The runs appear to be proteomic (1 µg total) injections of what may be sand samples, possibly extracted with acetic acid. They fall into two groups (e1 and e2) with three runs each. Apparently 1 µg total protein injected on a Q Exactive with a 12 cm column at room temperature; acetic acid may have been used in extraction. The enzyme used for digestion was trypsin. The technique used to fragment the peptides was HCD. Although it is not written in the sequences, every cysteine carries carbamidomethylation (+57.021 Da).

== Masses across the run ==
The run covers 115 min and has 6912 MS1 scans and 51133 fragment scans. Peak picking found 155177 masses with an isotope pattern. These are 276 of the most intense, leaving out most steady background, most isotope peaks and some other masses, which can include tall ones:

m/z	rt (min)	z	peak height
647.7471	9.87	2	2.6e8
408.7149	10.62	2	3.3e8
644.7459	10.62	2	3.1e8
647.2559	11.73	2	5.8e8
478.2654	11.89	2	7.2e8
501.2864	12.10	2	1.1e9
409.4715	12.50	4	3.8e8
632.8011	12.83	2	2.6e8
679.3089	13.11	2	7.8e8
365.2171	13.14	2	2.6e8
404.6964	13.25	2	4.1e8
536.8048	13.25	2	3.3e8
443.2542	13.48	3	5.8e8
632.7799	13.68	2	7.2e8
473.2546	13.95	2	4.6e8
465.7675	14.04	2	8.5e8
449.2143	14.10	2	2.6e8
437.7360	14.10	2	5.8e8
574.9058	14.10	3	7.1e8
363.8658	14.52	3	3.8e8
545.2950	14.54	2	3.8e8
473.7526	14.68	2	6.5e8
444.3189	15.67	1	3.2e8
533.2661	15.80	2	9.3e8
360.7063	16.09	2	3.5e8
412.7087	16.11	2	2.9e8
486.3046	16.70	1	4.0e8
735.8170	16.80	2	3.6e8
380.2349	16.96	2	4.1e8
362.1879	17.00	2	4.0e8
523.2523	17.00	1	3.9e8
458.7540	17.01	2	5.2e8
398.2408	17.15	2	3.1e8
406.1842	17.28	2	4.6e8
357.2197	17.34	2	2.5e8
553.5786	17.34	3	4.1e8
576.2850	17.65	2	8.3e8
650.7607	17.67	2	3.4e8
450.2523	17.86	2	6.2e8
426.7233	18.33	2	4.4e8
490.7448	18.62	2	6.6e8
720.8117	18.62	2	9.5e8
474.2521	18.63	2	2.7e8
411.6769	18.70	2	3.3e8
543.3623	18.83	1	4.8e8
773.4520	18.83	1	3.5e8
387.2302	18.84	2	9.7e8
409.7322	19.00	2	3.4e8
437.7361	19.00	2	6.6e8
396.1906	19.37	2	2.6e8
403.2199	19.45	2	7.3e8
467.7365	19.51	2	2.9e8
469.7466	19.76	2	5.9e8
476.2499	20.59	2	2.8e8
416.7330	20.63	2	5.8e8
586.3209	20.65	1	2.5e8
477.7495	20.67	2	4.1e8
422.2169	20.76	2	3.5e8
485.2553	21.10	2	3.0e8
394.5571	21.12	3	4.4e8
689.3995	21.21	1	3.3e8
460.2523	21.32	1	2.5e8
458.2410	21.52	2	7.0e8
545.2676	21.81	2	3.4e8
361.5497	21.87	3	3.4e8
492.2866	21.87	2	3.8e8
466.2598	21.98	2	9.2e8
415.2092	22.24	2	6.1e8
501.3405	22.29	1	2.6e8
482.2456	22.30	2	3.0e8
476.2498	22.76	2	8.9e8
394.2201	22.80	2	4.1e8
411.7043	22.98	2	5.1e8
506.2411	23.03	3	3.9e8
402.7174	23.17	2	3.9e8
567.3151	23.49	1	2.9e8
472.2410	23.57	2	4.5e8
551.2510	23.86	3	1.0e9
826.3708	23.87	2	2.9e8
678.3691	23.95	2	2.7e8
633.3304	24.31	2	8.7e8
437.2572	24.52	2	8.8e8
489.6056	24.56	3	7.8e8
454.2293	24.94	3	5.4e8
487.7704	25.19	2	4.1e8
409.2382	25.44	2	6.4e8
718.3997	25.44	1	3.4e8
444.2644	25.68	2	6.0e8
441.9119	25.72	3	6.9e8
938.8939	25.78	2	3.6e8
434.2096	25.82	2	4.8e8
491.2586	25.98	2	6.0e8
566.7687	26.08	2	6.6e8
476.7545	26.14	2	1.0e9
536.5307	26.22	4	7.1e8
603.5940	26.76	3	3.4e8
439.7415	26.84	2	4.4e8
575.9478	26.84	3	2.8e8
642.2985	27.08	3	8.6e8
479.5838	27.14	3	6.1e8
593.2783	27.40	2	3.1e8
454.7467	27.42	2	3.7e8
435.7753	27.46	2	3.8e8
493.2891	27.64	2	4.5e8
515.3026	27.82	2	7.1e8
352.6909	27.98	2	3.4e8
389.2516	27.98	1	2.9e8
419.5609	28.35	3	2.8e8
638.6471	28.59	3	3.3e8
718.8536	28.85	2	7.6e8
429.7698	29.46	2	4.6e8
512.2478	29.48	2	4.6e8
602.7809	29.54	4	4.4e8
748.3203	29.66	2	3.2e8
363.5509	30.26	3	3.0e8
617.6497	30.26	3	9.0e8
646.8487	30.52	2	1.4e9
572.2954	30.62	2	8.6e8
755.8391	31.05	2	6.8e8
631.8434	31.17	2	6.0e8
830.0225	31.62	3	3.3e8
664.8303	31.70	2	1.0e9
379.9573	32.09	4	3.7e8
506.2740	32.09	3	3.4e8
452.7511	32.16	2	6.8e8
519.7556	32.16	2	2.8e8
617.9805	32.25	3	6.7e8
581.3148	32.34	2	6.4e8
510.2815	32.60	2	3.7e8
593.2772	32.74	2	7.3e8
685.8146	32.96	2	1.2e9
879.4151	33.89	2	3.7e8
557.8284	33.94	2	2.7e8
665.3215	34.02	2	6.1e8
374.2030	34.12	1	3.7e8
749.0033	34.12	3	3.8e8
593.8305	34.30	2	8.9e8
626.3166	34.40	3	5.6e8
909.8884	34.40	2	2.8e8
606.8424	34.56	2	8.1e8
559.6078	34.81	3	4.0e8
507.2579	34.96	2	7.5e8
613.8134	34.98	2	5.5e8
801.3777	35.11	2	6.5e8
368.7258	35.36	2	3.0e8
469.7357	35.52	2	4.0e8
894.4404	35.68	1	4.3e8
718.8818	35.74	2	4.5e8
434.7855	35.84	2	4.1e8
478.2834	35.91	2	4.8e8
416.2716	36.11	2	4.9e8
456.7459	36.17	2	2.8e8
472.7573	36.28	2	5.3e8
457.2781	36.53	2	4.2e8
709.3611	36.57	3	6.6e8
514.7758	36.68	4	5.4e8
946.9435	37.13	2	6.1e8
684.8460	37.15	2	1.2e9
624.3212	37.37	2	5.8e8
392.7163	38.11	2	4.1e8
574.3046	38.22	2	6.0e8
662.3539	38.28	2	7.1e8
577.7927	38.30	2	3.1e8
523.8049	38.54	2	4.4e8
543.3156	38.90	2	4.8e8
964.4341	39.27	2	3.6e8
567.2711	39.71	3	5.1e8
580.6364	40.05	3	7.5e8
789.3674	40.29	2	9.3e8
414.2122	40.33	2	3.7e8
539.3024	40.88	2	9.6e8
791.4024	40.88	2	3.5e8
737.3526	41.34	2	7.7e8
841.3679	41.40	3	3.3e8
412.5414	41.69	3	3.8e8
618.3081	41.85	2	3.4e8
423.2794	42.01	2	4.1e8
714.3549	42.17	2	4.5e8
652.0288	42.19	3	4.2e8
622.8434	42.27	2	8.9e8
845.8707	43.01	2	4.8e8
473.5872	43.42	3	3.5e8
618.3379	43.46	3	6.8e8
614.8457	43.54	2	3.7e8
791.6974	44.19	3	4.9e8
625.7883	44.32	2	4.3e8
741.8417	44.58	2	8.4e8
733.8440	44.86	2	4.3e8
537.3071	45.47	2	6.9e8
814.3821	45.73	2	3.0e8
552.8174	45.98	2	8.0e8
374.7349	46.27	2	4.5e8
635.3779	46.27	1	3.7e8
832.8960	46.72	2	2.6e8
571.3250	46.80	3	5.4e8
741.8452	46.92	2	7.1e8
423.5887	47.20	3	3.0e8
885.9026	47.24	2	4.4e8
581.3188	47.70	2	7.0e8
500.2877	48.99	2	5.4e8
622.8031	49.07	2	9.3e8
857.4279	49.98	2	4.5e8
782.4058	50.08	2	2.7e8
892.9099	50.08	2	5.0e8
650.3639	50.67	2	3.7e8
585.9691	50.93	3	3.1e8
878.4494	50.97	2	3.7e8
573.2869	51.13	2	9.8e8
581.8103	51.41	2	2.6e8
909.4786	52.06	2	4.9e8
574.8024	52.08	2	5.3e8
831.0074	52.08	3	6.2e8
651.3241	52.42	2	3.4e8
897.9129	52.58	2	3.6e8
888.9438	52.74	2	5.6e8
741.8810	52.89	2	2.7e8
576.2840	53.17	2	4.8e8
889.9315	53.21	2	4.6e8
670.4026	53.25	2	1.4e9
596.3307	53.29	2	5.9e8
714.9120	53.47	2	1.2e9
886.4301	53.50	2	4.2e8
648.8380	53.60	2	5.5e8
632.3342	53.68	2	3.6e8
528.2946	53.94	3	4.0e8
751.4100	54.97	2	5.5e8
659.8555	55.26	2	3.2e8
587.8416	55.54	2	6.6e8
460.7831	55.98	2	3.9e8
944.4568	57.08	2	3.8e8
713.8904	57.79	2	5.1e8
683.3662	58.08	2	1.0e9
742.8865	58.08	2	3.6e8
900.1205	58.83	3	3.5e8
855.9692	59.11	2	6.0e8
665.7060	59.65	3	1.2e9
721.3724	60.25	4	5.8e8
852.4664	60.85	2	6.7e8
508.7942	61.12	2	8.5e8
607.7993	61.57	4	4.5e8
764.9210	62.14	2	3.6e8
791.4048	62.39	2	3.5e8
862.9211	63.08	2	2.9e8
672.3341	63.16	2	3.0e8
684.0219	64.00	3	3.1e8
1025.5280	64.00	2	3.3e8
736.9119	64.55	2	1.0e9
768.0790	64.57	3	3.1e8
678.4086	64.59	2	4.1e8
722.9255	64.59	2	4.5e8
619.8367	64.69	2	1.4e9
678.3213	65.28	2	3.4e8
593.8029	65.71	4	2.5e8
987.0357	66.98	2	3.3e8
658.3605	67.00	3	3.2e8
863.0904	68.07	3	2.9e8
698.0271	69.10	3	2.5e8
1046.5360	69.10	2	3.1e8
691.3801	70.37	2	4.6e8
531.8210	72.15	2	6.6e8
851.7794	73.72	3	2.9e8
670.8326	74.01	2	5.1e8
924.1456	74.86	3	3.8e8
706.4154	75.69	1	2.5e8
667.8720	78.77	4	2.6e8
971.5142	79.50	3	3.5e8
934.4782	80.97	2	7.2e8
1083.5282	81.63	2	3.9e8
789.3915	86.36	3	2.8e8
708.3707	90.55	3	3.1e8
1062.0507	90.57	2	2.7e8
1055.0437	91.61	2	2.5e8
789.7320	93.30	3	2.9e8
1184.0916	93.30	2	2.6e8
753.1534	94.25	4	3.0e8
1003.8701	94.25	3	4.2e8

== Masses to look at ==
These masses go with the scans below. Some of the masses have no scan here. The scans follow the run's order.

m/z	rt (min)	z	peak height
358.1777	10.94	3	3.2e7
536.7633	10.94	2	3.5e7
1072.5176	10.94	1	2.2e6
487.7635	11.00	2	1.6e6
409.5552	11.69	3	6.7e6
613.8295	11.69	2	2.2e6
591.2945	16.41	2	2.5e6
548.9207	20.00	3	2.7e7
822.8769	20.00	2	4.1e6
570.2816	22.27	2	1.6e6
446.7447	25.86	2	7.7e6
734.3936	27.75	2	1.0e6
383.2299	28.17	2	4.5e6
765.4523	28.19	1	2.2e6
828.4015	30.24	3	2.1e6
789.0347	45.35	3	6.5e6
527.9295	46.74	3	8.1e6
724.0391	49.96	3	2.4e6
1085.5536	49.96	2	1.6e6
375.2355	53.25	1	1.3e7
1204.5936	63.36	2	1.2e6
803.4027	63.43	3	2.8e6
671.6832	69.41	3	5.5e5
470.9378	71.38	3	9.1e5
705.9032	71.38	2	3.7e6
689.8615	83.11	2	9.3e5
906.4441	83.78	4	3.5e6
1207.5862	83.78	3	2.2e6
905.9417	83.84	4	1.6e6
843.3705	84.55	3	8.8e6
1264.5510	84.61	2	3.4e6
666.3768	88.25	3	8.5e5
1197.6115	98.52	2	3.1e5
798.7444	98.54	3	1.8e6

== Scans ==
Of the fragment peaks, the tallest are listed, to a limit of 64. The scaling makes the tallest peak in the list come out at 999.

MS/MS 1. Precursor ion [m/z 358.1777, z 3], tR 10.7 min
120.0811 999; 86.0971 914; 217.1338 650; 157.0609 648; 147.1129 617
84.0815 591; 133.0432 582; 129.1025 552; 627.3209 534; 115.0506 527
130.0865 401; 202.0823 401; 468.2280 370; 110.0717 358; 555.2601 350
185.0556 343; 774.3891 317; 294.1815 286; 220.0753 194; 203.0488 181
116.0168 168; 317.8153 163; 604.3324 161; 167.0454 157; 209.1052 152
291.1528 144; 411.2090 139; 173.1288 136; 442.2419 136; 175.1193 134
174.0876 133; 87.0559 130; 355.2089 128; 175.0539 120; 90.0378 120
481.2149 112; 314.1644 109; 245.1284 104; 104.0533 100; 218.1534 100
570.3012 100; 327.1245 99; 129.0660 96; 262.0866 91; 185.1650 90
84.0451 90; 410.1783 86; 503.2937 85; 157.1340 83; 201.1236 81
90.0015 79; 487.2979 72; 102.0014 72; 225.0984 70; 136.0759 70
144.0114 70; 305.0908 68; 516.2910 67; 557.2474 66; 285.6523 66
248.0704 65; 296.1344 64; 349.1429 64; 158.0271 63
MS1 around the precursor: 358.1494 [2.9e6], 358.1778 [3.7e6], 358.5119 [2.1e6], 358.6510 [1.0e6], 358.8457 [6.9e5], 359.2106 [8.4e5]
Ion assignments:
| m/z | ion |
|---|---|
| 147.11 | y1 +K |
| 355.21 | y3 +HA |
| 442.24 | y4 +S |
| 570.30 | y6 +GA |
| 285.65 | y6^2 |
| 627.32 | y7 +G |
| 314.16 | y7^2 |
| 774.39 | y8 +F |
| 291.15 | y9^3 +P |
| 202.08 | b2 +SN |
| 129.10 | y1-H2O |
| 130.09 | y1-NH3 |
| 201.12 | y2-NH3 |
| 185.06 | b2-NH3 |
| 174.09 | a2 |
| 296.13 | int ASH |
| 84.08 | Imm-K-NH3 |
| 87.06 | Imm-N |
| 110.07 | Imm-H |
| 120.08 | Imm-F |
Leading candidate: SNPFGGASHAK
Match confidence: 0.99

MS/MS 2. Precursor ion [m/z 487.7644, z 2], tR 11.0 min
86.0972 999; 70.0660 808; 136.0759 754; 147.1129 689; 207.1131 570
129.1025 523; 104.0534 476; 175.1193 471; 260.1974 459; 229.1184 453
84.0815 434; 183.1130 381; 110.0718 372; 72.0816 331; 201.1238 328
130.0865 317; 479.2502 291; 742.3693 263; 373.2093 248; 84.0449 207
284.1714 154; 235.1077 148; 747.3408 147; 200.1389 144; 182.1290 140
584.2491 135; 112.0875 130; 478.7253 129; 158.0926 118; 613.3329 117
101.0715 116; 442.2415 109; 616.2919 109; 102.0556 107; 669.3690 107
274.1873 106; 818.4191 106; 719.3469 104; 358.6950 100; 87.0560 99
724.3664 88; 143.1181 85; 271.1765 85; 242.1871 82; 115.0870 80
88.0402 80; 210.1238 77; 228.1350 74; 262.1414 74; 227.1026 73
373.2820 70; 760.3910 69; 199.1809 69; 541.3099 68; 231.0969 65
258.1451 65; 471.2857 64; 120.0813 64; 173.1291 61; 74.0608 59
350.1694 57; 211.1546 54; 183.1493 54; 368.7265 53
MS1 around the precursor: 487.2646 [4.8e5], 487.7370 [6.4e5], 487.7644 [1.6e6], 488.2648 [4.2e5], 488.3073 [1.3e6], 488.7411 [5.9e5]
Ion assignments:
| m/z | ion |
|---|---|
| 175.12 | y1 +R |
| 719.35 | y6 |
| 818.42 | y7 +V |
| 442.24 | b4 |
| 541.31 | b5 +V |
| 669.37 | b6 +Q |
| 158.09 | y1-NH3 |
| 479.25 | parent-NH3^2 |
| 72.08 | Imm-V |
| 84.04 | Imm-E-H2O |
| 101.07 | Imm-Q |
| 102.06 | Imm-E |
| 104.05 | Imm-M |
| 112.09 | Imm-R-NH3 |
Leading candidate: RVGEVQMR
Match confidence: 0.99

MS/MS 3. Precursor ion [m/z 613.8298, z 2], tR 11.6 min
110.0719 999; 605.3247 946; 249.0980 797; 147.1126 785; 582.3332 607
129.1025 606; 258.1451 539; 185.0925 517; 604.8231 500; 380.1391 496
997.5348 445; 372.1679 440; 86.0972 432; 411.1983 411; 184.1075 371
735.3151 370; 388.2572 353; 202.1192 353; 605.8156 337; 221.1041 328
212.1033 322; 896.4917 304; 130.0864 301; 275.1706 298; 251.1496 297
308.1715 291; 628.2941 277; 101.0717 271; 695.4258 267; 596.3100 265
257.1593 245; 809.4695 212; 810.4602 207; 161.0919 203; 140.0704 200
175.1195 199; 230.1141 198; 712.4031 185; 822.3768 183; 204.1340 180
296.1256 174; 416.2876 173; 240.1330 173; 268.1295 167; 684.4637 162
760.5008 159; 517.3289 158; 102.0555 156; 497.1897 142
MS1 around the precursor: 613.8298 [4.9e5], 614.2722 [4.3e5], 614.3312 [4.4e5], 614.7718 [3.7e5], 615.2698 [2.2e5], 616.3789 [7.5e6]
Ion assignments:
| m/z | ion |
|---|---|
| 147.11 | y1 +K |
| 275.17 | y2 +Q |
| 388.26 | y3 +L |
| 582.33 | y5 +GH |
| 695.43 | y6 +L |
| 809.47 | y7 +N |
| 896.49 | y8 +S |
| 997.53 | y9 +T |
| 230.11 | b2 +QT |
| 129.10 | y1-H2O |
| 130.09 | y1-NH3 |
| 257.16 | y2-H2O |
| 258.15 | y2-NH3 |
| 212.10 | b2-H2O |
| 628.29 | b6-NH3 |
| 822.38 | b8-NH3 |
| 411.20 | b8-H2O^2 |
| 101.07 | a1 |
| 202.12 | a2 |
| 604.82 | parent-H2O^2 |
| 605.32 | parent-NH3^2 |
| 251.15 | int HL |
| 308.17 | int LGH |
| 86.10 | Imm-L/I |
| 110.07 | Imm-H |
Leading candidate: QTTSNLGHLQK
Match confidence: 0.99

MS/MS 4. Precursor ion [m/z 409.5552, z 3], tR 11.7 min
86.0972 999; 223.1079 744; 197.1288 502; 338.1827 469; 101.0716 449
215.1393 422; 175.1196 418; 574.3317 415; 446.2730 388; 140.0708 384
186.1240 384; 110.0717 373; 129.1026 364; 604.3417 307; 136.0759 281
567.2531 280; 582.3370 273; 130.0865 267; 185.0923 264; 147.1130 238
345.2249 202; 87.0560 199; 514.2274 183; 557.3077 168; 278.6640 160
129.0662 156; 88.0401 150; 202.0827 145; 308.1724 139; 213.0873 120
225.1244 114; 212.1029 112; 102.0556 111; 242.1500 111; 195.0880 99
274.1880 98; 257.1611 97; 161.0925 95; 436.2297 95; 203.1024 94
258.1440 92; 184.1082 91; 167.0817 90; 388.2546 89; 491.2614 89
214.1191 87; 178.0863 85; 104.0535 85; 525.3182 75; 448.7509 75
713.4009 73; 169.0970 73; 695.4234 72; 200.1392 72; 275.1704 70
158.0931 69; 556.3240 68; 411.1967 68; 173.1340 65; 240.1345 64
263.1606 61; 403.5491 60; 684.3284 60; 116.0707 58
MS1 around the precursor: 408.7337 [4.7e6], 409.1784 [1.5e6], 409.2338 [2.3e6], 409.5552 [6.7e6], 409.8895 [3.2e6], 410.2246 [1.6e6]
Same neutral mass as scan 3, in a different charge state and at about the same time. Recurring here: scan 3's y1, y2, y3, y5 and y6.
Ion assignments:
| m/z | ion |
|---|---|
| 147.11 | y1 +K |
| 275.17 | y2 +Q |
| 388.25 | y3 +L |
| 525.32 | y4 +H |
| 263.16 | y4^2 |
| 582.34 | y5 +G |
| 695.42 | y6 +L |
| 448.75 | y8^2 +SN |
| 129.10 | y1-H2O |
| 130.09 | y1-NH3 |
| 257.16 | y2-H2O |
| 258.14 | y2-NH3 |
| 212.10 | b2-H2O |
| 213.09 | b2-NH3 |
| 514.23 | b5-H2O |
| 684.33 | b7-H2O |
| 411.20 | b8-H2O^2 |
| 101.07 | a1 |
| 403.55 | parent-H2O^3 |
| 308.17 | int LGH |
| 436.23 | int GHLQ |
| 86.10 | Imm-L/I |
| 87.06 | Imm-N |
| 110.07 | Imm-H |
Leading candidate: QTTSNLGHLQK
Match confidence: 0.99

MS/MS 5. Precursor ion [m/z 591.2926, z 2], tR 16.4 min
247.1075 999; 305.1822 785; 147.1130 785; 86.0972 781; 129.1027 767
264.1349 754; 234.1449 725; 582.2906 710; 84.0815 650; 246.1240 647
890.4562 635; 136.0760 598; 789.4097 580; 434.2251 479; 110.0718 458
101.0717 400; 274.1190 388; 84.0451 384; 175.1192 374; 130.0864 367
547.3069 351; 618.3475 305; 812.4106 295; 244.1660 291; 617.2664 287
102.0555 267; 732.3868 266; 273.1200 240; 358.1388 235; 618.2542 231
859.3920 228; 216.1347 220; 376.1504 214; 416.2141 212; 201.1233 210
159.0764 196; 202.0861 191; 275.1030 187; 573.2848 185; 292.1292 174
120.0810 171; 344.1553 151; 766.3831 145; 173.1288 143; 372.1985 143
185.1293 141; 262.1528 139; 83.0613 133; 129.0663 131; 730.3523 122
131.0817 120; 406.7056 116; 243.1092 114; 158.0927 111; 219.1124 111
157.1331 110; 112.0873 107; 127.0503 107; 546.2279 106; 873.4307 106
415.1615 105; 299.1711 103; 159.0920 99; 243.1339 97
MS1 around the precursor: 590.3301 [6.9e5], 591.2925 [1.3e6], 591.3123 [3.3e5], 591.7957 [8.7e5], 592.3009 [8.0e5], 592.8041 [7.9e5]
Ion assignments:
| m/z | ion |
|---|---|
| 147.11 | y1 +K |
| 234.14 | y2 +S |
| 305.18 | y3 +A |
| 434.23 | y4 +E |
| 547.31 | y5 +L |
| 618.35 | y6 +A |
| 732.39 | y7 +N |
| 789.41 | y8 +G |
| 890.46 | y9 +T |
| 292.13 | b2 +QY |
| 129.10 | y1-H2O |
| 130.09 | y1-NH3 |
| 216.13 | y2-H2O |
| 416.21 | y4-H2O |
| 873.43 | y9-NH3 |
| 274.12 | b2-H2O |
| 275.10 | b2-NH3 |
| 376.15 | b3-NH3 |
| 546.23 | b5-H2O |
| 617.27 | b6-H2O |
| 618.25 | b6-NH3 |
| 730.35 | b7-H2O |
| 859.39 | b8-H2O |
| 101.07 | a1 |
| 264.13 | a2 |
| 582.29 | parent-H2O^2 |
| 131.08 | int TG-CO |
| 157.13 | int AL-CO |
| 159.08 | int TG |
| 185.13 | int AL |
| 243.11 | int GNA |
| 243.13 | int LE |
| 273.12 | int TGN |
| 299.17 | int NAL |
| 344.16 | int TGNA |
| 84.05 | Imm-E-H2O |
| 84.08 | Imm-K-NH3 |
| 86.10 | Imm-L/I |
| 102.06 | Imm-E |
| 136.08 | Imm-Y |
Leading candidate: QYTGNALEASK
Match confidence: 0.99

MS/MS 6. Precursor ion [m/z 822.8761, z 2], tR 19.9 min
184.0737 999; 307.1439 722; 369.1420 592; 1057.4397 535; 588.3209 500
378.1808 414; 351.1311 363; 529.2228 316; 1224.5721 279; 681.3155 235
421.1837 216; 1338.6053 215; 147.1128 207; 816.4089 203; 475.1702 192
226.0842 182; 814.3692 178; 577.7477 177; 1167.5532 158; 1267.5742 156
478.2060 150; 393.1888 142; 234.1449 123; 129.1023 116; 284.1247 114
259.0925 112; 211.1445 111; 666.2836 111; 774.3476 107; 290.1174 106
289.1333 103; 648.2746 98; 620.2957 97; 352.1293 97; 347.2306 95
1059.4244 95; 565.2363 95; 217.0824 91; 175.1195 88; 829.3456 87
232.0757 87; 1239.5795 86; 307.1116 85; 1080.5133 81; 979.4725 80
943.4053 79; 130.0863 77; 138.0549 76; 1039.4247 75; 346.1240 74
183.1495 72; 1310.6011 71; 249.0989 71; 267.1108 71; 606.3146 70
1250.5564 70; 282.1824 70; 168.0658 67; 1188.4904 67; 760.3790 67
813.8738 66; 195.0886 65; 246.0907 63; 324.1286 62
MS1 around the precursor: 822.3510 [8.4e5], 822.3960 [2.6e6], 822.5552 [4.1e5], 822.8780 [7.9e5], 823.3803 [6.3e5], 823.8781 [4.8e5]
Ion assignments:
| m/z | ion |
|---|---|
| 147.11 | y1 +K |
| 307.14 | y2 +C |
| 378.18 | y3 +A |
| 588.32 | y5 +PL |
| 816.41 | y8 +GGN |
| 979.47 | y9 +Y |
| 1080.51 | y10 +T |
| 1167.55 | y11 +S |
| 1224.57 | y12 +G |
| 681.32 | y13^2 +H |
| 774.35 | y15^2 +GE |
| 284.12 | b3 +PGE |
| 421.18 | b4 +H |
| 478.21 | b5 +G |
| 565.24 | b6 +S |
| 666.28 | b7 +T |
| 829.35 | b8 +Y |
| 943.41 | b10 +GG |
| 1057.44 | b11 +N |
| 529.22 | b11^2 |
| 577.75 | b12^2 +P |
| 1267.57 | b13 +L |
| 1338.61 | b14 +A |
| 129.10 | y1-H2O |
| 130.09 | y1-NH3 |
| 289.13 | y2-H2O |
| 290.12 | y2-NH3 |
| 648.27 | b7-H2O |
| 1039.42 | b11-H2O |
| 1250.56 | b13-NH3 |
| 393.19 | a4 |
| 1239.58 | a13 |
| 813.87 | parent-H2O^2 |
| 814.37 | parent-NH3^2 |
| 183.15 | int PL-CO |
| 195.09 | int HG |
| 211.14 | int PL |
| 232.08 | int AC |
| 249.10 | int EH-H2O |
| 267.11 | int EH |
| 282.18 | int PLA |
| 324.13 | int GEH |
Leading candidate: PGEHGSTYGGNPLACK
Match confidence: 0.99

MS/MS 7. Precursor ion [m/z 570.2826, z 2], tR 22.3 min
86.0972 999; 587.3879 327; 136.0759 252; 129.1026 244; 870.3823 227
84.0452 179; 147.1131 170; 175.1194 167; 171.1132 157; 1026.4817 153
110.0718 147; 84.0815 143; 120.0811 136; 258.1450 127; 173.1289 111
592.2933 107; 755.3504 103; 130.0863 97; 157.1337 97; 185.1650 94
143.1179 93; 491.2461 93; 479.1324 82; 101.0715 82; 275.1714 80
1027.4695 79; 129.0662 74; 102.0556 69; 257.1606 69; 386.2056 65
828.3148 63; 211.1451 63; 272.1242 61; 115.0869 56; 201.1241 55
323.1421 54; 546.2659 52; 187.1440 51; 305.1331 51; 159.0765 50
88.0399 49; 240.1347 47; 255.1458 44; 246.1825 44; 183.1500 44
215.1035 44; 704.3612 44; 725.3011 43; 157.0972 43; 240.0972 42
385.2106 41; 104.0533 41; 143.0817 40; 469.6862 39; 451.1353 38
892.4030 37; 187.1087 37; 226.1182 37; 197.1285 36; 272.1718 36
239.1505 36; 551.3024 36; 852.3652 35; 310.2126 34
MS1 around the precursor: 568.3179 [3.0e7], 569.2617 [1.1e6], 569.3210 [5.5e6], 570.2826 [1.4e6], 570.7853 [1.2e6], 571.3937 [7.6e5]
Ion assignments:
| m/z | ion |
|---|---|
| 147.11 | y1 +K |
| 275.17 | y2 +Q |
| 491.25 | y4 +SE |
| 592.29 | y5 +T |
| 755.35 | y6 +Y |
| 870.38 | y7 +D |
| 1026.48 | y9 +GV |
| 171.11 | b2 +LG |
| 385.21 | b4 +VD |
| 129.10 | y1-H2O |
| 130.09 | y1-NH3 |
| 257.16 | y2-H2O |
| 258.15 | y2-NH3 |
| 386.21 | y3-H2O |
| 852.37 | y7-H2O |
| 143.12 | a2 |
| 157.10 | int GV |
| 187.11 | int VD-CO |
| 215.10 | int VD |
| 272.12 | int GVD |
| 84.05 | Imm-E-H2O |
| 84.08 | Imm-K-NH3 |
| 86.10 | Imm-L/I |
| 88.04 | Imm-D |
| 101.07 | Imm-Q |
| 102.06 | Imm-E |
| 136.08 | Imm-Y |
Leading candidate: LGVDYTSEQK
Match confidence: 0.99

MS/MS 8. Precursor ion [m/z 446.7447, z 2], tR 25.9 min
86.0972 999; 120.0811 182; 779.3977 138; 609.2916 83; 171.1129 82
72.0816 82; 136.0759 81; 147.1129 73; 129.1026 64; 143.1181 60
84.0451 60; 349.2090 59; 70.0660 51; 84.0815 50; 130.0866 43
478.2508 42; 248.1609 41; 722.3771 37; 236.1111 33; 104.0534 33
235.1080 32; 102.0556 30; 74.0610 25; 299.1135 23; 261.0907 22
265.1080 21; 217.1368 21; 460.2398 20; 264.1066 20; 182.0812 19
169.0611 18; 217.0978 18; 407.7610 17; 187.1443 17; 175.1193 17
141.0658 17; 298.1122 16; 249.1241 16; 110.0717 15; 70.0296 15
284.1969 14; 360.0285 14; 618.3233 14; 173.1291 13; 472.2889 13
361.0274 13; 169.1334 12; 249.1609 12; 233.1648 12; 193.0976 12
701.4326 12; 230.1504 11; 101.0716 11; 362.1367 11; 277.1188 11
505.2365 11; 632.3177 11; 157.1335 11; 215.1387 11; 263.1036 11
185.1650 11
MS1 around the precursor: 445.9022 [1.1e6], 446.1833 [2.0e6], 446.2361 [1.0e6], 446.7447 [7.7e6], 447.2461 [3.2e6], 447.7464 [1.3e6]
Ion assignments:
| m/z | ion |
|---|---|
| 147.11 | y1 +K |
| 248.16 | y2 +T |
| 349.21 | y3 +T |
| 478.25 | y4 +E |
| 609.29 | y5 +M |
| 722.38 | y6 +L |
| 779.40 | y7 +G |
| 171.11 | b2 +LG |
| 284.20 | b3 +L |
| 129.10 | y1-H2O |
| 130.09 | y1-NH3 |
| 230.15 | y2-H2O |
| 460.24 | y4-H2O |
| 143.12 | a2 |
| 261.09 | int ME |
| 362.14 | int MET |
| 74.06 | Imm-T |
| 84.05 | Imm-E-H2O |
| 84.08 | Imm-K-NH3 |
| 86.10 | Imm-L/I |
| 102.06 | Imm-E |
| 104.05 | Imm-M |
Leading candidate: LGLMETTK
Match confidence: 0.99

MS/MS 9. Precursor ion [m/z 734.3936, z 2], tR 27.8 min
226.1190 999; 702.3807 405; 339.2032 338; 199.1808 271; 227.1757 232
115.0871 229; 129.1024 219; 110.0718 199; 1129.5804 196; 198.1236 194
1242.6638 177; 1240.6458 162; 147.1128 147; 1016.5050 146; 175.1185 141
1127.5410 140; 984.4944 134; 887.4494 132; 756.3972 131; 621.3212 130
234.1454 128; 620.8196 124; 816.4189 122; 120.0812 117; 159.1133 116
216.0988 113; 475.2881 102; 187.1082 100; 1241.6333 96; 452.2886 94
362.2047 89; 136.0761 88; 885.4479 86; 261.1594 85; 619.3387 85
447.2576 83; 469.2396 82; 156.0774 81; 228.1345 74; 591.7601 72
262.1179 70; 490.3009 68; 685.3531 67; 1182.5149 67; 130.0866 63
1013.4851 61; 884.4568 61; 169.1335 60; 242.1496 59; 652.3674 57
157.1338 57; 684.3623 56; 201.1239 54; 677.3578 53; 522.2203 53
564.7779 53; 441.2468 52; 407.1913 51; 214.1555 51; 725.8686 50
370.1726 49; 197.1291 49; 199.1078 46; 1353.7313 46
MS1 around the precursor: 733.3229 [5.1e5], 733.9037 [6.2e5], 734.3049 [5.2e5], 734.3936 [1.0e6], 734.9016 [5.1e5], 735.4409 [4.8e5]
Ion assignments:
| m/z | ion |
|---|---|
| 147.11 | y1 +K |
| 234.15 | y2 +S |
| 447.26 | y4 +NV |
| 702.38 | y7 +PGT |
| 816.42 | y8 +N |
| 887.45 | y9 +A |
| 1016.51 | y10 +E |
| 1129.58 | y11 +L |
| 1242.66 | y12 +I |
| 226.12 | b2 +PQ |
| 339.20 | b3 +I |
| 452.29 | b4 +L |
| 652.37 | b6 +EA |
| 129.10 | y1-H2O |
| 130.09 | y1-NH3 |
| 684.36 | y7-H2O |
| 685.35 | y7-NH3 |
| 677.36 | y13-NH3^2 |
| 198.12 | a2 |
| 159.11 | int VS-CO |
| 187.11 | int VS |
| 199.18 | int IL-CO |
| 214.16 | int QI-CO |
| 216.10 | int TN |
| 227.18 | int IL |
| 242.15 | int QI |
| 370.17 | int NPGT |
| 469.24 | int PGTNV |
Leading candidate: PQILEANPGTNVSK
Match confidence: 0.99

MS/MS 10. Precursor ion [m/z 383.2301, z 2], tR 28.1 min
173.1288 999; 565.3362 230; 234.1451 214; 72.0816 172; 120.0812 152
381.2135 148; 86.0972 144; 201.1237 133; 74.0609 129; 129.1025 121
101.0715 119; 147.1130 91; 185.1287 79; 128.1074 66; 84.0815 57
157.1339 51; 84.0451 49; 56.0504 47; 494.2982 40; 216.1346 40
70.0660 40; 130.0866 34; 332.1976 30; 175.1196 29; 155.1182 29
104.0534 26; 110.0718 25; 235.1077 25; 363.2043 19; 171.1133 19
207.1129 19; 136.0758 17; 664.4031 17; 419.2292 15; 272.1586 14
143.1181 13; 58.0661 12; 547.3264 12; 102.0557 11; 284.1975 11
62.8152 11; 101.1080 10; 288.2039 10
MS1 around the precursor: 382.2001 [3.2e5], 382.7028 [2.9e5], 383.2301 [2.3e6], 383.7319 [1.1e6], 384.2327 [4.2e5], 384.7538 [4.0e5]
Ion assignments:
| m/z | ion |
|---|---|
| 147.11 | y1 +K |
| 234.15 | y2 +S |
| 381.21 | y3 +F |
| 494.30 | y4 +L |
| 565.34 | y5 +A |
| 664.40 | y6 +V |
| 201.12 | b2 +TV |
| 272.16 | b3 +A |
| 129.10 | y1-H2O |
| 130.09 | y1-NH3 |
| 216.13 | y2-H2O |
| 363.20 | y3-H2O |
| 547.33 | y5-H2O |
| 74.06 | a1 |
| 173.13 | a2 |
| 143.12 | int VA-CO |
| 157.13 | int AL-CO |
| 171.11 | int VA |
| 185.13 | int AL |
| 207.11 | int FS-CO |
| 235.11 | int FS |
| 284.20 | int VAL |
| 332.20 | int ALF |
| 419.23 | int ALFS |
| 72.08 | Imm-V |
| 84.08 | Imm-K-NH3 |
| 86.10 | Imm-L/I |
| 101.11 | Imm-K |
| 120.08 | Imm-F |
Leading candidate: TVALFSK
Match confidence: 0.99

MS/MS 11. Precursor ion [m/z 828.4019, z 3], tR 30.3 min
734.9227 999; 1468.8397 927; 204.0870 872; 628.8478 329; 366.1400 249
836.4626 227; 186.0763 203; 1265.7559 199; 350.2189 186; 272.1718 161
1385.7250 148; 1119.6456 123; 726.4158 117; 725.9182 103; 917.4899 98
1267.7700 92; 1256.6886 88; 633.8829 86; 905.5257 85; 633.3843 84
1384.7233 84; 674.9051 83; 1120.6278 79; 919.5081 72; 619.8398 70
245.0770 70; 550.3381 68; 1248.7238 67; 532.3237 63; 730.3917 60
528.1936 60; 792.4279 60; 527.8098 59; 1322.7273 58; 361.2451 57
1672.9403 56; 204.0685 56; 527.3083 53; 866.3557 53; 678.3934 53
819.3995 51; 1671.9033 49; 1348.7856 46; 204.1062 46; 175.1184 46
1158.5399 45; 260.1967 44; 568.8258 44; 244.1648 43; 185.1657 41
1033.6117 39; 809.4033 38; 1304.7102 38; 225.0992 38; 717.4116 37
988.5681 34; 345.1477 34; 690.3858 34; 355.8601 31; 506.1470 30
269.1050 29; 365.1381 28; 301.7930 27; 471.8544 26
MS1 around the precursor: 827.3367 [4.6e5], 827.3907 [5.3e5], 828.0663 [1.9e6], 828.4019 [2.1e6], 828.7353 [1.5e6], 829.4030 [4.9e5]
Ion assignments:
| m/z | ion |
|---|---|
| 260.20 | y2 +LK |
| 361.25 | y3 +T |
| 527.31 | y9^2 |
| 350.22 | b3 +VLH |
| 550.34 | b5 +SL |
| 678.39 | b6 +Q |
| 792.43 | b7 +N |
| 905.53 | b8 +I |
| 1119.65 | b10 +TL |
| 532.32 | b5-H2O |
| 988.57 | b9-H2O |
| 185.17 | a2 |
| 186.08 | HexNAc-H2O oxonium |
| 204.09 | HexNAc oxonium |
| 366.14 | HexHexNAc oxonium |
| 528.19 | Hex2HexNAc oxonium |
| 633.38 | Y0^2 |
| 734.92 | Y1^2 |
| 836.46 | Y2^2 |
| 917.49 | Y3^2 |
| 1265.76 | Y0 |
| 1468.84 | Y1 |
| 1671.90 | Y2 |
| 225.10 | int HS |
| 527.81 | y9^2 M+1 |
| 633.88 | Y0^2 M+1 |
Leading candidate: VLHSLQN(+1216.42)ITLK selected as M+1
Match confidence: 0.90

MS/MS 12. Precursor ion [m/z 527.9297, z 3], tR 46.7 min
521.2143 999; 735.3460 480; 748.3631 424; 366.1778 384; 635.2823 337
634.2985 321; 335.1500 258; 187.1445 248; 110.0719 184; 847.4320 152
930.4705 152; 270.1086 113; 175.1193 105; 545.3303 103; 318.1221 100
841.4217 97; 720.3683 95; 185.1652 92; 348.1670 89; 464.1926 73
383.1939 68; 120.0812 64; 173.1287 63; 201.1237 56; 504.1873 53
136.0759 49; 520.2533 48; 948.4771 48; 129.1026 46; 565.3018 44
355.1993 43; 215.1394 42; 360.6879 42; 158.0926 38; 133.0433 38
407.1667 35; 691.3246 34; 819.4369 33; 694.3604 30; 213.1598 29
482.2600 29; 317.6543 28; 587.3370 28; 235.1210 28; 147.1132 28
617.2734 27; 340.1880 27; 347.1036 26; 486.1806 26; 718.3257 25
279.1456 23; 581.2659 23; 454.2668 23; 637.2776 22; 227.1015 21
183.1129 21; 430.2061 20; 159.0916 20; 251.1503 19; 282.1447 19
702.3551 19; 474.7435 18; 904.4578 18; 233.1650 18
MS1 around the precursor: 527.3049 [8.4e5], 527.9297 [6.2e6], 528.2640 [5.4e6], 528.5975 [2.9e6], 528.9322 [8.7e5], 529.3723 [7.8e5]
Ion assignments:
| m/z | ion |
|---|---|
| 175.12 | y1 +R |
| 335.15 | y2 +C |
| 464.19 | y3 +E |
| 521.21 | y4 +G |
| 634.30 | y5 +I |
| 317.65 | y5^2 |
| 735.35 | y6 +T |
| 366.18 | b3 +DIH |
| 520.25 | b5 +PG |
| 635.28 | b6 +D |
| 748.36 | b7 +L |
| 847.43 | b8 +V |
| 948.48 | b9 +T |
| 474.74 | b9^2 |
| 158.09 | y1-NH3 |
| 318.12 | y2-NH3 |
| 504.19 | y4-NH3 |
| 718.33 | y6-NH3 |
| 348.17 | b3-H2O |
| 617.27 | b6-H2O |
| 930.47 | b9-H2O |
| 201.12 | a2 |
| 720.37 | a7 |
| 819.44 | a8 |
| 185.17 | int LV-CO |
| 187.14 | int TI-CO |
| 213.16 | int LV |
| 215.14 | int TI |
| 235.12 | int HP |
| 251.15 | int IH |
| 270.11 | int PGD |
| 347.10 | int GEC |
| 383.19 | int PGDL |
| 407.17 | int HPGD |
| 482.26 | int PGDLV |
| 110.07 | Imm-H |
| 133.04 | Imm-C(cam) |
Leading candidate: DIHPGDLVTIGECR
Match confidence: 0.99

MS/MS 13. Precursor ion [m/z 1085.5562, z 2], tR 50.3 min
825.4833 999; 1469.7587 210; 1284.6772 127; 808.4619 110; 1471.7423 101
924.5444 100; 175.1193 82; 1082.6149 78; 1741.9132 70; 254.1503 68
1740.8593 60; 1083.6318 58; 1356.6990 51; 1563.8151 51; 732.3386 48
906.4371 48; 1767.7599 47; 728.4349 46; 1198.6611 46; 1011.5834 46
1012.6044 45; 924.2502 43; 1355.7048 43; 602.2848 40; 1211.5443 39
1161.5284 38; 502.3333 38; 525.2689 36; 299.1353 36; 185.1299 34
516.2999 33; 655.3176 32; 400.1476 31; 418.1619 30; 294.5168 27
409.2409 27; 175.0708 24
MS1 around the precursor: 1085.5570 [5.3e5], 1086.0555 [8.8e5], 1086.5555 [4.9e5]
Ion assignments:
| m/z | ion |
|---|---|
| 175.12 | y1 +R |
| 502.33 | y4 +LLT |
| 728.43 | y6 +PE |
| 825.48 | y7 +P |
| 924.54 | y8 +V |
| 1011.58 | y9 +S |
| 1082.61 | y10 +A |
| 1284.68 | y12 +SD |
| 1355.70 | y13 +A |
| 1469.76 | y14 +N |
| 1740.86 | y17 +GDV |
| 185.13 | b2 +AL |
| 602.28 | b7 |
| 808.46 | y7-NH3 |
| 254.15 | b3-H2O |
| 1356.70 | y13 M+1 |
Leading candidate: ALSASGDVNASDASVPPELLTR
Match confidence: 0.99

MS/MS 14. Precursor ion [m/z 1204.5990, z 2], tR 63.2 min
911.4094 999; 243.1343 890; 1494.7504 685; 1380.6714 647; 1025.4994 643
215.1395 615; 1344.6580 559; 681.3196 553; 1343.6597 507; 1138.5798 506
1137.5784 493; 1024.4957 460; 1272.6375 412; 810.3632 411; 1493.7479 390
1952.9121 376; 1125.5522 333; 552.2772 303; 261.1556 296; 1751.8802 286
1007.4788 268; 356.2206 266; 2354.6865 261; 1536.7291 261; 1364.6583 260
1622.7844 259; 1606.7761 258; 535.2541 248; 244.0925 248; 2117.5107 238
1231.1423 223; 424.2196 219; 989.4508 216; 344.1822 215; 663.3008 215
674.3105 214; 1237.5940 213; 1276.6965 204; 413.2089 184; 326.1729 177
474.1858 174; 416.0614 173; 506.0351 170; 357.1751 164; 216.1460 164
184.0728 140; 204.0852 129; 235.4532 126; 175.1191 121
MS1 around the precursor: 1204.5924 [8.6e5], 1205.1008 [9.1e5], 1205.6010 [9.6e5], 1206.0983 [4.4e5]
Ion assignments:
| m/z | ion |
|---|---|
| 261.16 | y2 +NK |
| 424.22 | y3 +Y |
| 552.28 | y4 +Q |
| 681.32 | y5 +E |
| 810.36 | y6 +E |
| 911.41 | y7 +T |
| 1024.50 | y8 +L |
| 1137.58 | y9 +L |
| 1380.67 | y11 +NE |
| 1493.75 | y12 +L |
| 243.13 | b2 +LE |
| 356.22 | b3 +I |
| 535.25 | y4-NH3 |
| 1125.55 | b10-NH3 |
| 215.14 | a2 |
| 244.09 | int NE |
| 326.17 | int EIT-H2O |
| 344.18 | int EIT |
| 357.18 | int LNE |
| 1138.58 | y9 M+1 |
| 1494.75 | y12 M+1 |
Leading candidate: LEITSNEQLNELLTEEQYNK
Match confidence: 0.99

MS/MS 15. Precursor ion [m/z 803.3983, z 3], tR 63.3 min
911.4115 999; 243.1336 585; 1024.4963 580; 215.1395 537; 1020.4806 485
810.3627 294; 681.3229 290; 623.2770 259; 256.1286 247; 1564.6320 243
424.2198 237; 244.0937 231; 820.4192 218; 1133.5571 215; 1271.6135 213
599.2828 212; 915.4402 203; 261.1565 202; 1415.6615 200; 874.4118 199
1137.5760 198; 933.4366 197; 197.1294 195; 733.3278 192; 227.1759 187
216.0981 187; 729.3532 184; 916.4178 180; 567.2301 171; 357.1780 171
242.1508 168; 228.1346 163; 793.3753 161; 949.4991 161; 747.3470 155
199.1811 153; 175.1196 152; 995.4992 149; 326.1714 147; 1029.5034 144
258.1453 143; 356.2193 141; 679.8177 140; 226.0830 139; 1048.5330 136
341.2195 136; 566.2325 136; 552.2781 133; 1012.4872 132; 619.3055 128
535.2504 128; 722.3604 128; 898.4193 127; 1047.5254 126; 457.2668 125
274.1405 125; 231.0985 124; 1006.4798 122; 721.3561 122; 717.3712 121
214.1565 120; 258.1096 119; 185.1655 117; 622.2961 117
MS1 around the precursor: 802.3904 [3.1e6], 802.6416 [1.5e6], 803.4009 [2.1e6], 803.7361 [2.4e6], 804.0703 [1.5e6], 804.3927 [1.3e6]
Same neutral mass as scan 14, at another charge and at about the same time. The peaks in common include that scan's y2, y3, y4, y5, y6, y7, y8 and y9.
Ion assignments:
| m/z | ion |
|---|---|
| 261.16 | y2 +NK |
| 424.22 | y3 +Y |
| 552.28 | y4 +Q |
| 681.32 | y5 +E |
| 810.36 | y6 +E |
| 911.41 | y7 +T |
| 1024.50 | y8 +L |
| 1137.58 | y9 +L |
| 243.13 | b2 +LE |
| 356.22 | b3 +I |
| 457.27 | b4 +T |
| 915.44 | b8 |
| 1271.61 | b11 +LNE |
| 535.25 | y4-NH3 |
| 1006.48 | y8-H2O |
| 898.42 | b8-NH3 |
| 215.14 | a2 |
| 357.18 | int LNE |
Leading candidate: LEITSNEQLNELLTEEQYNK
Match confidence: 0.99

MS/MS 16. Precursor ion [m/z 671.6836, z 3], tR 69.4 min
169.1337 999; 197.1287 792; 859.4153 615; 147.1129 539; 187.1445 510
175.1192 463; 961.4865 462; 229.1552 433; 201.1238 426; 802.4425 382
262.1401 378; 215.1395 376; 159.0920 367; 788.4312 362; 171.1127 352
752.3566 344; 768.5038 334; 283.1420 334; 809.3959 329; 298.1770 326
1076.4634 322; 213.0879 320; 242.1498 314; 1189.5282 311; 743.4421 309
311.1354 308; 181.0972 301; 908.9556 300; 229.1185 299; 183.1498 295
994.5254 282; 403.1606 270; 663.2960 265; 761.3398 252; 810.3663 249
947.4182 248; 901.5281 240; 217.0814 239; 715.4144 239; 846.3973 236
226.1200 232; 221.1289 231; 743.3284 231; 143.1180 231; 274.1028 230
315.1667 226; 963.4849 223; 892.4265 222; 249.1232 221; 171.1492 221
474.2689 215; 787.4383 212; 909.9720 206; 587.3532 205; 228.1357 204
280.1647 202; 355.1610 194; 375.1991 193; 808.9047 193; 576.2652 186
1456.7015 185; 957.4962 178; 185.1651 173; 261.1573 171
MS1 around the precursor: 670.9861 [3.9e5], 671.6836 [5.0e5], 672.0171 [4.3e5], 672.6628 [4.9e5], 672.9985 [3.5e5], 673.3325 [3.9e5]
Ion assignments:
| m/z | ion |
|---|---|
| 147.11 | y1 +K |
| 262.14 | y2 +D |
| 576.27 | y5 +AQD |
| 663.30 | y6 +S |
| 810.37 | y7 +F |
| 947.42 | y8 +H |
| 1076.46 | y9 +E |
| 1189.53 | y10 +I |
| 752.36 | y13^2 +SNL |
| 808.90 | y14^2 +I |
| 859.42 | y15^2 +T |
| 908.96 | y16^2 +V |
| 957.50 | y17^2 +P |
| 197.13 | b2 +VP |
| 169.13 | a2 |
| 280.16 | int PVT-H2O |
| 298.18 | int PVT |
| 315.17 | int ISN |
Leading candidate: VPVTISNLIEHFSAQDDK
Match confidence: 0.99

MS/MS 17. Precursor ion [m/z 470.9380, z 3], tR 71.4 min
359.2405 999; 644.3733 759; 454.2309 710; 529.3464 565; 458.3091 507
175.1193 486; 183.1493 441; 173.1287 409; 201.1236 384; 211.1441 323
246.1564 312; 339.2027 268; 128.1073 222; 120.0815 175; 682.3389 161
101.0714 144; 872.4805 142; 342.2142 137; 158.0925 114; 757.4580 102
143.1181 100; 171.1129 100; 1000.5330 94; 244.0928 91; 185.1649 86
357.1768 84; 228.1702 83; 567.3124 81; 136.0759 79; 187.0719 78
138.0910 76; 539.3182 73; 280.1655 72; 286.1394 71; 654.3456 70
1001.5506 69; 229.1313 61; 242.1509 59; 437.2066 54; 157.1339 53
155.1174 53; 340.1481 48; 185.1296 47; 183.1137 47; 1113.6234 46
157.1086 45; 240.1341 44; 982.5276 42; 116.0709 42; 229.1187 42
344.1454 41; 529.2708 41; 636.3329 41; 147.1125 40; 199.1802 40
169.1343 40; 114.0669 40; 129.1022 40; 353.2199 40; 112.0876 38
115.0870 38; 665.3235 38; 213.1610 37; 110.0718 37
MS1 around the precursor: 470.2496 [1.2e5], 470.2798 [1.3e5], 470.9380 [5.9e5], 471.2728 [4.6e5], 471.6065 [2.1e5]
Ion assignments:
| m/z | ion |
|---|---|
| 175.12 | y1 +R |
| 246.16 | y2 +A |
| 359.24 | y3 +L |
| 458.31 | y4 +V |
| 529.35 | y5 +A |
| 644.37 | y6 +D |
| 757.46 | y7 +L |
| 872.48 | y8 +D |
| 1113.62 | y10 +LQ |
| 201.12 | b2 +VT |
| 539.32 | b5 +PLQ |
| 654.35 | b6 +D |
| 157.11 | y1-H2O |
| 158.09 | y1-NH3 |
| 229.13 | y2-NH3 |
| 342.21 | y3-NH3 |
| 982.53 | y9-H2O |
| 183.11 | b2-H2O |
| 280.17 | b3-H2O |
| 636.33 | b6-H2O |
| 173.13 | a2 |
| 143.12 | int AV-CO |
| 157.13 | int LA-CO |
| 171.11 | int AV |
| 183.15 | int PL-CO |
| 185.13 | int LA |
| 185.16 | int VL-CO |
| 187.07 | int DA |
| 211.14 | int PL |
| 213.16 | int VL |
| 229.12 | int DL |
| 242.15 | int LQ |
| 244.09 | int QD |
| 286.14 | int DAV |
| 339.20 | int PLQ |
| 344.15 | int DLD |
| 357.18 | int LQD |
| 454.23 | int PLQD |
| 567.31 | int PLQDL |
| 682.34 | int PLQDLD |
| 101.07 | Imm-Q |
| 112.09 | Imm-R-NH3 |
Leading candidate: VTPLQDLDAVLAR
Match confidence: 0.99

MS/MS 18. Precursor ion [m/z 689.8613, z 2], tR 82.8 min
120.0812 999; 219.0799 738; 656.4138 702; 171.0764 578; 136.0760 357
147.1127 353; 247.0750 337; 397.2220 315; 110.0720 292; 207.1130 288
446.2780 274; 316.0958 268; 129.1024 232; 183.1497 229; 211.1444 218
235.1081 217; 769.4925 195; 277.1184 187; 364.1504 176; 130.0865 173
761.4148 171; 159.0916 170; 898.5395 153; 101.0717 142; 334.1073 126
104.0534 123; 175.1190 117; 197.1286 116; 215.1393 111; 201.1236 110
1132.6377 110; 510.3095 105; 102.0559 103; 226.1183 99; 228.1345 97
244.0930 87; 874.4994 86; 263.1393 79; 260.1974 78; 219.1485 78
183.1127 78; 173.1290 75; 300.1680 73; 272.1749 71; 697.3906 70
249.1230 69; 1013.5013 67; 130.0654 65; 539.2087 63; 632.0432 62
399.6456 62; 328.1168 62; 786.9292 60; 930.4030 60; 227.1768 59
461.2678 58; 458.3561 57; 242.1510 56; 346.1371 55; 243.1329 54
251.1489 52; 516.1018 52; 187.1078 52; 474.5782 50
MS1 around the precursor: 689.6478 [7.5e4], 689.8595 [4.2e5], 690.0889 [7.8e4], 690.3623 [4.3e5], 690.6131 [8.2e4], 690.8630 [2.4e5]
Ion assignments:
| m/z | ion |
|---|---|
| 147.11 | y1 +K |
| 260.20 | y2 +L |
| 446.28 | y3 +W |
| 656.41 | y5 +PI |
| 769.49 | y6 +I |
| 898.54 | y7 +E |
| 1132.64 | y9 +SF |
| 247.08 | b2 +DM |
| 334.11 | b3 +S |
| 129.10 | y1-H2O |
| 130.09 | y1-NH3 |
| 316.10 | b3-H2O |
| 219.08 | a2 |
| 183.15 | int IP-CO |
| 207.11 | int SF-CO |
| 211.14 | int IP |
| 215.14 | int EI-CO |
| 235.11 | int SF |
| 243.13 | int EI |
| 249.12 | int FE-CO |
| 277.12 | int FE |
| 346.14 | int SFE-H2O |
| 364.15 | int SFE |
| 397.22 | int PIW |
| 510.31 | int IPIW |
| 102.06 | Imm-E |
| 104.05 | Imm-M |
| 120.08 | Imm-F |
| 159.09 | Imm-W |
Leading candidate: DMSFEIPIWLK
Match confidence: 0.99

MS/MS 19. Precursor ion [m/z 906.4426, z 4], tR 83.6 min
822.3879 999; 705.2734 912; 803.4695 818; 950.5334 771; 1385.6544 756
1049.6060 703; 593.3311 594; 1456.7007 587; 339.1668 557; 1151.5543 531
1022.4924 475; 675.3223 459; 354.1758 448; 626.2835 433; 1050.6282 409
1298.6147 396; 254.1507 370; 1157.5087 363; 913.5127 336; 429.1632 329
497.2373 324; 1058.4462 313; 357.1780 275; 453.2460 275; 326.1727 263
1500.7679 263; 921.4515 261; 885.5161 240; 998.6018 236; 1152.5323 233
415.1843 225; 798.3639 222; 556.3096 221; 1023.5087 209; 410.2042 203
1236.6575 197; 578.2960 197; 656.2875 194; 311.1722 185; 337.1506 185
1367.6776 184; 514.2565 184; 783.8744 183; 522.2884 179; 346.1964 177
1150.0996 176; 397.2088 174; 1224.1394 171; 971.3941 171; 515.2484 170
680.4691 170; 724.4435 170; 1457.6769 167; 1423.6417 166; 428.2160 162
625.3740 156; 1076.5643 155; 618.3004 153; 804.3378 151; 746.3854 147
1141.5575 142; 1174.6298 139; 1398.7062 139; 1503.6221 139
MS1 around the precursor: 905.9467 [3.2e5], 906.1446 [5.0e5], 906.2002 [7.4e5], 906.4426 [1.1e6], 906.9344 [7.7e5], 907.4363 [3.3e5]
Ion assignments:
| m/z | ion |
|---|---|
| 346.20 | y3 +VVE |
| 397.21 | b4 |
| 593.33 | b6 +PV |
| 803.47 | b8 +PL |
| 950.53 | b9 +F |
| 1049.61 | b10 +V |
Leading candidate: APVEPVPLFVPTDDFEPQQVTEDPN(+0.98)VGEEVVVE selected as M+1
Match confidence: 0.35
Other candidates: APVEPVPLFVPTDDFEPQQ(+0.98)VTEDPNVGEEVVVE selected as M+1 (0.10); APVEPVPLFVPTDDFEPQ(+0.98)QVTEDPNVGEEVVVE selected as M+1 (0.10); APVEPVPLFVPTDDFEPQQVTEDPNVGEEVVVE selected as M+2 (0.05); something else (0.40)
Deamidation and a 13C precursor both add about 1 Da.

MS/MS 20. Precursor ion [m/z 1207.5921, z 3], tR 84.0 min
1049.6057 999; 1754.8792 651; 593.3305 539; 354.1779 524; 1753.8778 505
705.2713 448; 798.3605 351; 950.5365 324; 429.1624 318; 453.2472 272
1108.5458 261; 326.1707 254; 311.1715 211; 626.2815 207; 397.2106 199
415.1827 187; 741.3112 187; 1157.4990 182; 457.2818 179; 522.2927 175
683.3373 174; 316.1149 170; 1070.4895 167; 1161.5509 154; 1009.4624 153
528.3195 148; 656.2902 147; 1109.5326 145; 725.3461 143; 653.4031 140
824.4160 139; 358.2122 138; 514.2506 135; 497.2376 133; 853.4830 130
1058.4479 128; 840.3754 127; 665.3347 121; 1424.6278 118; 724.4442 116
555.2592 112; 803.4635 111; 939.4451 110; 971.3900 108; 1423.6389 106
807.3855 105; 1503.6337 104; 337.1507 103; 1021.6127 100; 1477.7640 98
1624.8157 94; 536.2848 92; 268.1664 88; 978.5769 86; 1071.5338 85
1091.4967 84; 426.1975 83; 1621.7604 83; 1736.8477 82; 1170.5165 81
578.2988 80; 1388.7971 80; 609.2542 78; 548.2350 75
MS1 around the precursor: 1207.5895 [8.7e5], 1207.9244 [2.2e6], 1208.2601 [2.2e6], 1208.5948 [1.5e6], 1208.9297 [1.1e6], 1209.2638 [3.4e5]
Ion assignments:
| m/z | ion |
|---|---|
| 268.17 | b3 +APV |
| 397.21 | b4 +E |
| 593.33 | b6 +PV |
| 803.46 | b8 +PL |
| 950.54 | b9 +F |
| 1049.61 | b10 +V |
| 1477.76 | b14 |
| 1624.82 | b15 +F |
| 1753.88 | b16 +E |
| 1021.61 | a10 |
| 311.17 | int PNV |
| 316.11 | int GEE |
| 326.17 | int PVE |
| 354.18 | int PQQ |
| 358.21 | int PLF |
| 415.18 | int VGEE |
| 426.20 | int DPNV |
| 429.16 | int PTDD |
| 453.25 | int PQQV |
| 457.28 | int VPLF |
| 497.24 | int PNVGE |
| 522.29 | int PVEPV |
| 626.28 | int PNVGEE |
| 653.40 | int PVPLFV |
| 683.34 | int PQQVTE |
| 705.27 | int PTDDFE |
| 1754.88 | b16 M+1 |
Leading candidate: APVEPVPLFVPTDDFEPQQVTEDPNVGEEVVVE
Match confidence: 0.90

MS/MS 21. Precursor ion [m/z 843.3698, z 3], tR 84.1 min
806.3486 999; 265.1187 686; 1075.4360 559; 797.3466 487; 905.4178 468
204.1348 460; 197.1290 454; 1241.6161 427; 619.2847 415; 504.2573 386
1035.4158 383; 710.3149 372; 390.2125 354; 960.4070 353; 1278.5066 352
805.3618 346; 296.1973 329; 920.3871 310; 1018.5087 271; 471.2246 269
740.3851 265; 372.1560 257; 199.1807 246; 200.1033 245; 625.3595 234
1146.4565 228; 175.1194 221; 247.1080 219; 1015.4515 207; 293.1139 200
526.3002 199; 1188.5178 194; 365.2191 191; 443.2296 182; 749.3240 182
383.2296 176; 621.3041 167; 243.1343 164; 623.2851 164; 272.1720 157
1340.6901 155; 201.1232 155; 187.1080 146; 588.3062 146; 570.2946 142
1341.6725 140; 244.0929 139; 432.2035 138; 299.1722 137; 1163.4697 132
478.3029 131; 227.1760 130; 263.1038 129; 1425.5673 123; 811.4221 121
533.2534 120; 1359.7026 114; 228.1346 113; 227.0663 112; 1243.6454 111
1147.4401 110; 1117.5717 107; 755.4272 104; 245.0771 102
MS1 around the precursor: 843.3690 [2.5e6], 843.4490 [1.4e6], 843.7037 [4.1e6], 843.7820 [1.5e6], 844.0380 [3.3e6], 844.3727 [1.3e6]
Ion assignments:
| m/z | ion |
|---|---|
| 204.13 | y2 +GK |
| 390.21 | y3 +W |
| 504.26 | y4 +N |
| 619.28 | y5 +D |
| 805.36 | y6 +W |
| 920.39 | y7 +D |
| 1035.42 | y8 +D |
| 1163.47 | y9 +Q |
| 1278.51 | y10 +D |
| 1425.57 | y11 +F |
| 293.11 | b2 +EY |
| 588.31 | b5 +PVV |
| 187.11 | y2-NH3 |
| 1146.46 | y9-NH3 |
| 372.16 | b3-H2O |
| 471.22 | b4-H2O |
| 570.29 | b5-H2O |
| 265.12 | a2 |
| 296.20 | int PVV |
| 383.23 | int PVVS |
| 625.36 | int PVVSIE |
Leading candidate: EYPVVSIEDAFDQDDWDNWGK
Match confidence: 0.99

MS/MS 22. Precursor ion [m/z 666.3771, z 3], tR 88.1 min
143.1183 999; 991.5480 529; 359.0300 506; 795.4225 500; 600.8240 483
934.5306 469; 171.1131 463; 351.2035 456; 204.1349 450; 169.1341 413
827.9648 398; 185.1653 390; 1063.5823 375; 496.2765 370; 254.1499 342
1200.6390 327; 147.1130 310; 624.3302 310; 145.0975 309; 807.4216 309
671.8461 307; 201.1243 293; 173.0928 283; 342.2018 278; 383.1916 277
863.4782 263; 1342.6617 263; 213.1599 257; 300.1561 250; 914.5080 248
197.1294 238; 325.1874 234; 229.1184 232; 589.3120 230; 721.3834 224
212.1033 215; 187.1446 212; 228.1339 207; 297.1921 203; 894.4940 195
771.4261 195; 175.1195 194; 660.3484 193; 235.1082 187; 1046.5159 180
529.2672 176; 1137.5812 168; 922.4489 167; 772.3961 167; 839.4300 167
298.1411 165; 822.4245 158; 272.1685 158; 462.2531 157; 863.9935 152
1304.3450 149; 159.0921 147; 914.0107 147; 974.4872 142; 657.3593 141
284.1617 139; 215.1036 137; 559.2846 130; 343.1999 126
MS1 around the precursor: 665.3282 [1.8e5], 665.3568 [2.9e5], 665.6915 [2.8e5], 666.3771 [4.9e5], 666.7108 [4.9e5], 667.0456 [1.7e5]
Ion assignments:
| m/z | ion |
|---|---|
| 147.11 | y1 +K |
| 204.13 | y2 +G |
| 351.20 | y3 +F |
| 1200.64 | y11 |
| 600.82 | y11^2 |
| 657.36 | y12^2 +L |
| 771.43 | y14^2 +DL |
| 827.96 | y15^2 +L |
| 863.48 | y16^2 +A |
| 914.01 | y17^2 +T |
| 171.11 | b2 +GL |
| 343.20 | b4 +TA |
| 934.53 | b9 |
| 1063.58 | b10 +E |
| 254.15 | b3-H2O |
| 325.19 | b4-H2O |
| 143.12 | a2 |
| 300.16 | int ALD |
| 342.20 | int LDL |
| 914.51 | y17^2 M+1 |
Leading candidate: GLTALDLLHESGLVNLFGK
Match confidence: 0.99

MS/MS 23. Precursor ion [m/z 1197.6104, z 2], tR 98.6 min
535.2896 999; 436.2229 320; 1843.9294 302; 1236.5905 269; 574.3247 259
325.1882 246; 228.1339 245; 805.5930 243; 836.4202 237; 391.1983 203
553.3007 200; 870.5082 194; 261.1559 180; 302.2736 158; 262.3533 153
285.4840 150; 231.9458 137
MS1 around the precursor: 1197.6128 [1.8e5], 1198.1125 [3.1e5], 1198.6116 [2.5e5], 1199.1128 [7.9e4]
Ion assignments:
| m/z | ion |
|---|---|
| 261.16 | y2 +NK |
| 574.32 | y5 +AIE |
| 836.42 | y7 +FD |
| 1236.59 | y11 |
| 553.30 | b5 |
| 436.22 | b4-H2O |
| 535.29 | b5-H2O |
| 228.13 | int LN |
| 325.19 | int PLN |
Leading candidate: EPLNVLESYLGTLEFDAIENK
Match confidence: 0.90

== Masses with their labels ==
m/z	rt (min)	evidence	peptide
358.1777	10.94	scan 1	SNPFGGASHAK
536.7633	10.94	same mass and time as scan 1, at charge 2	SNPFGGASHAK
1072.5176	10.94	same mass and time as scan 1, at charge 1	SNPFGGASHAK
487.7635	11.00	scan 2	RVGEVQMR
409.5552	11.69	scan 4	QTTSNLGHLQK
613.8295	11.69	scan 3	QTTSNLGHLQK
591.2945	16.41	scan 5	QYTGNALEASK
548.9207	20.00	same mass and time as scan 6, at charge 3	PGEHGSTYGGNPLACK
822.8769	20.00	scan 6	PGEHGSTYGGNPLACK
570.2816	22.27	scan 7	LGVDYTSEQK
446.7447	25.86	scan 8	LGLMETTK
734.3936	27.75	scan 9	PQILEANPGTNVSK
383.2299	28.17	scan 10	TVALFSK
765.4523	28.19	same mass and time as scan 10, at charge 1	TVALFSK
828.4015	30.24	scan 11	VLHSLQN(+1216.42)ITLK selected as M+1
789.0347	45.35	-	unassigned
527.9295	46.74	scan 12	DIHPGDLVTIGECR
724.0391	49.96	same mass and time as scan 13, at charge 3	ALSASGDVNASDASVPPELLTR
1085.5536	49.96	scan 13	ALSASGDVNASDASVPPELLTR
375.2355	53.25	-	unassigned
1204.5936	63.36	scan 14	LEITSNEQLNELLTEEQYNK
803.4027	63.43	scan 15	LEITSNEQLNELLTEEQYNK
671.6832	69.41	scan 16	VPVTISNLIEHFSAQDDK
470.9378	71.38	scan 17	VTPLQDLDAVLAR
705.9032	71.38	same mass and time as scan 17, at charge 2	VTPLQDLDAVLAR
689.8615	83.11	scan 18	DMSFEIPIWLK
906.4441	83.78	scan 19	APVEPVPLFVPTDDFEPQQVTEDPN(+0.98)VGEEVVVE selected as M+1 (only a guess)
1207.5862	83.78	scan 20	APVEPVPLFVPTDDFEPQQVTEDPNVGEEVVVE
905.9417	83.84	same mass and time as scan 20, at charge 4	APVEPVPLFVPTDDFEPQQVTEDPNVGEEVVVE
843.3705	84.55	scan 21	EYPVVSIEDAFDQDDWDNWGK
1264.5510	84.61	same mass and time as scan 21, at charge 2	EYPVVSIEDAFDQDDWDNWGK
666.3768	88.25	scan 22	GLTALDLLHESGLVNLFGK
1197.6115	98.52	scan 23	EPLNVLESYLGTLEFDAIENK
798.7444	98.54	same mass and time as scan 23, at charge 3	EPLNVLESYLGTLEFDAIENK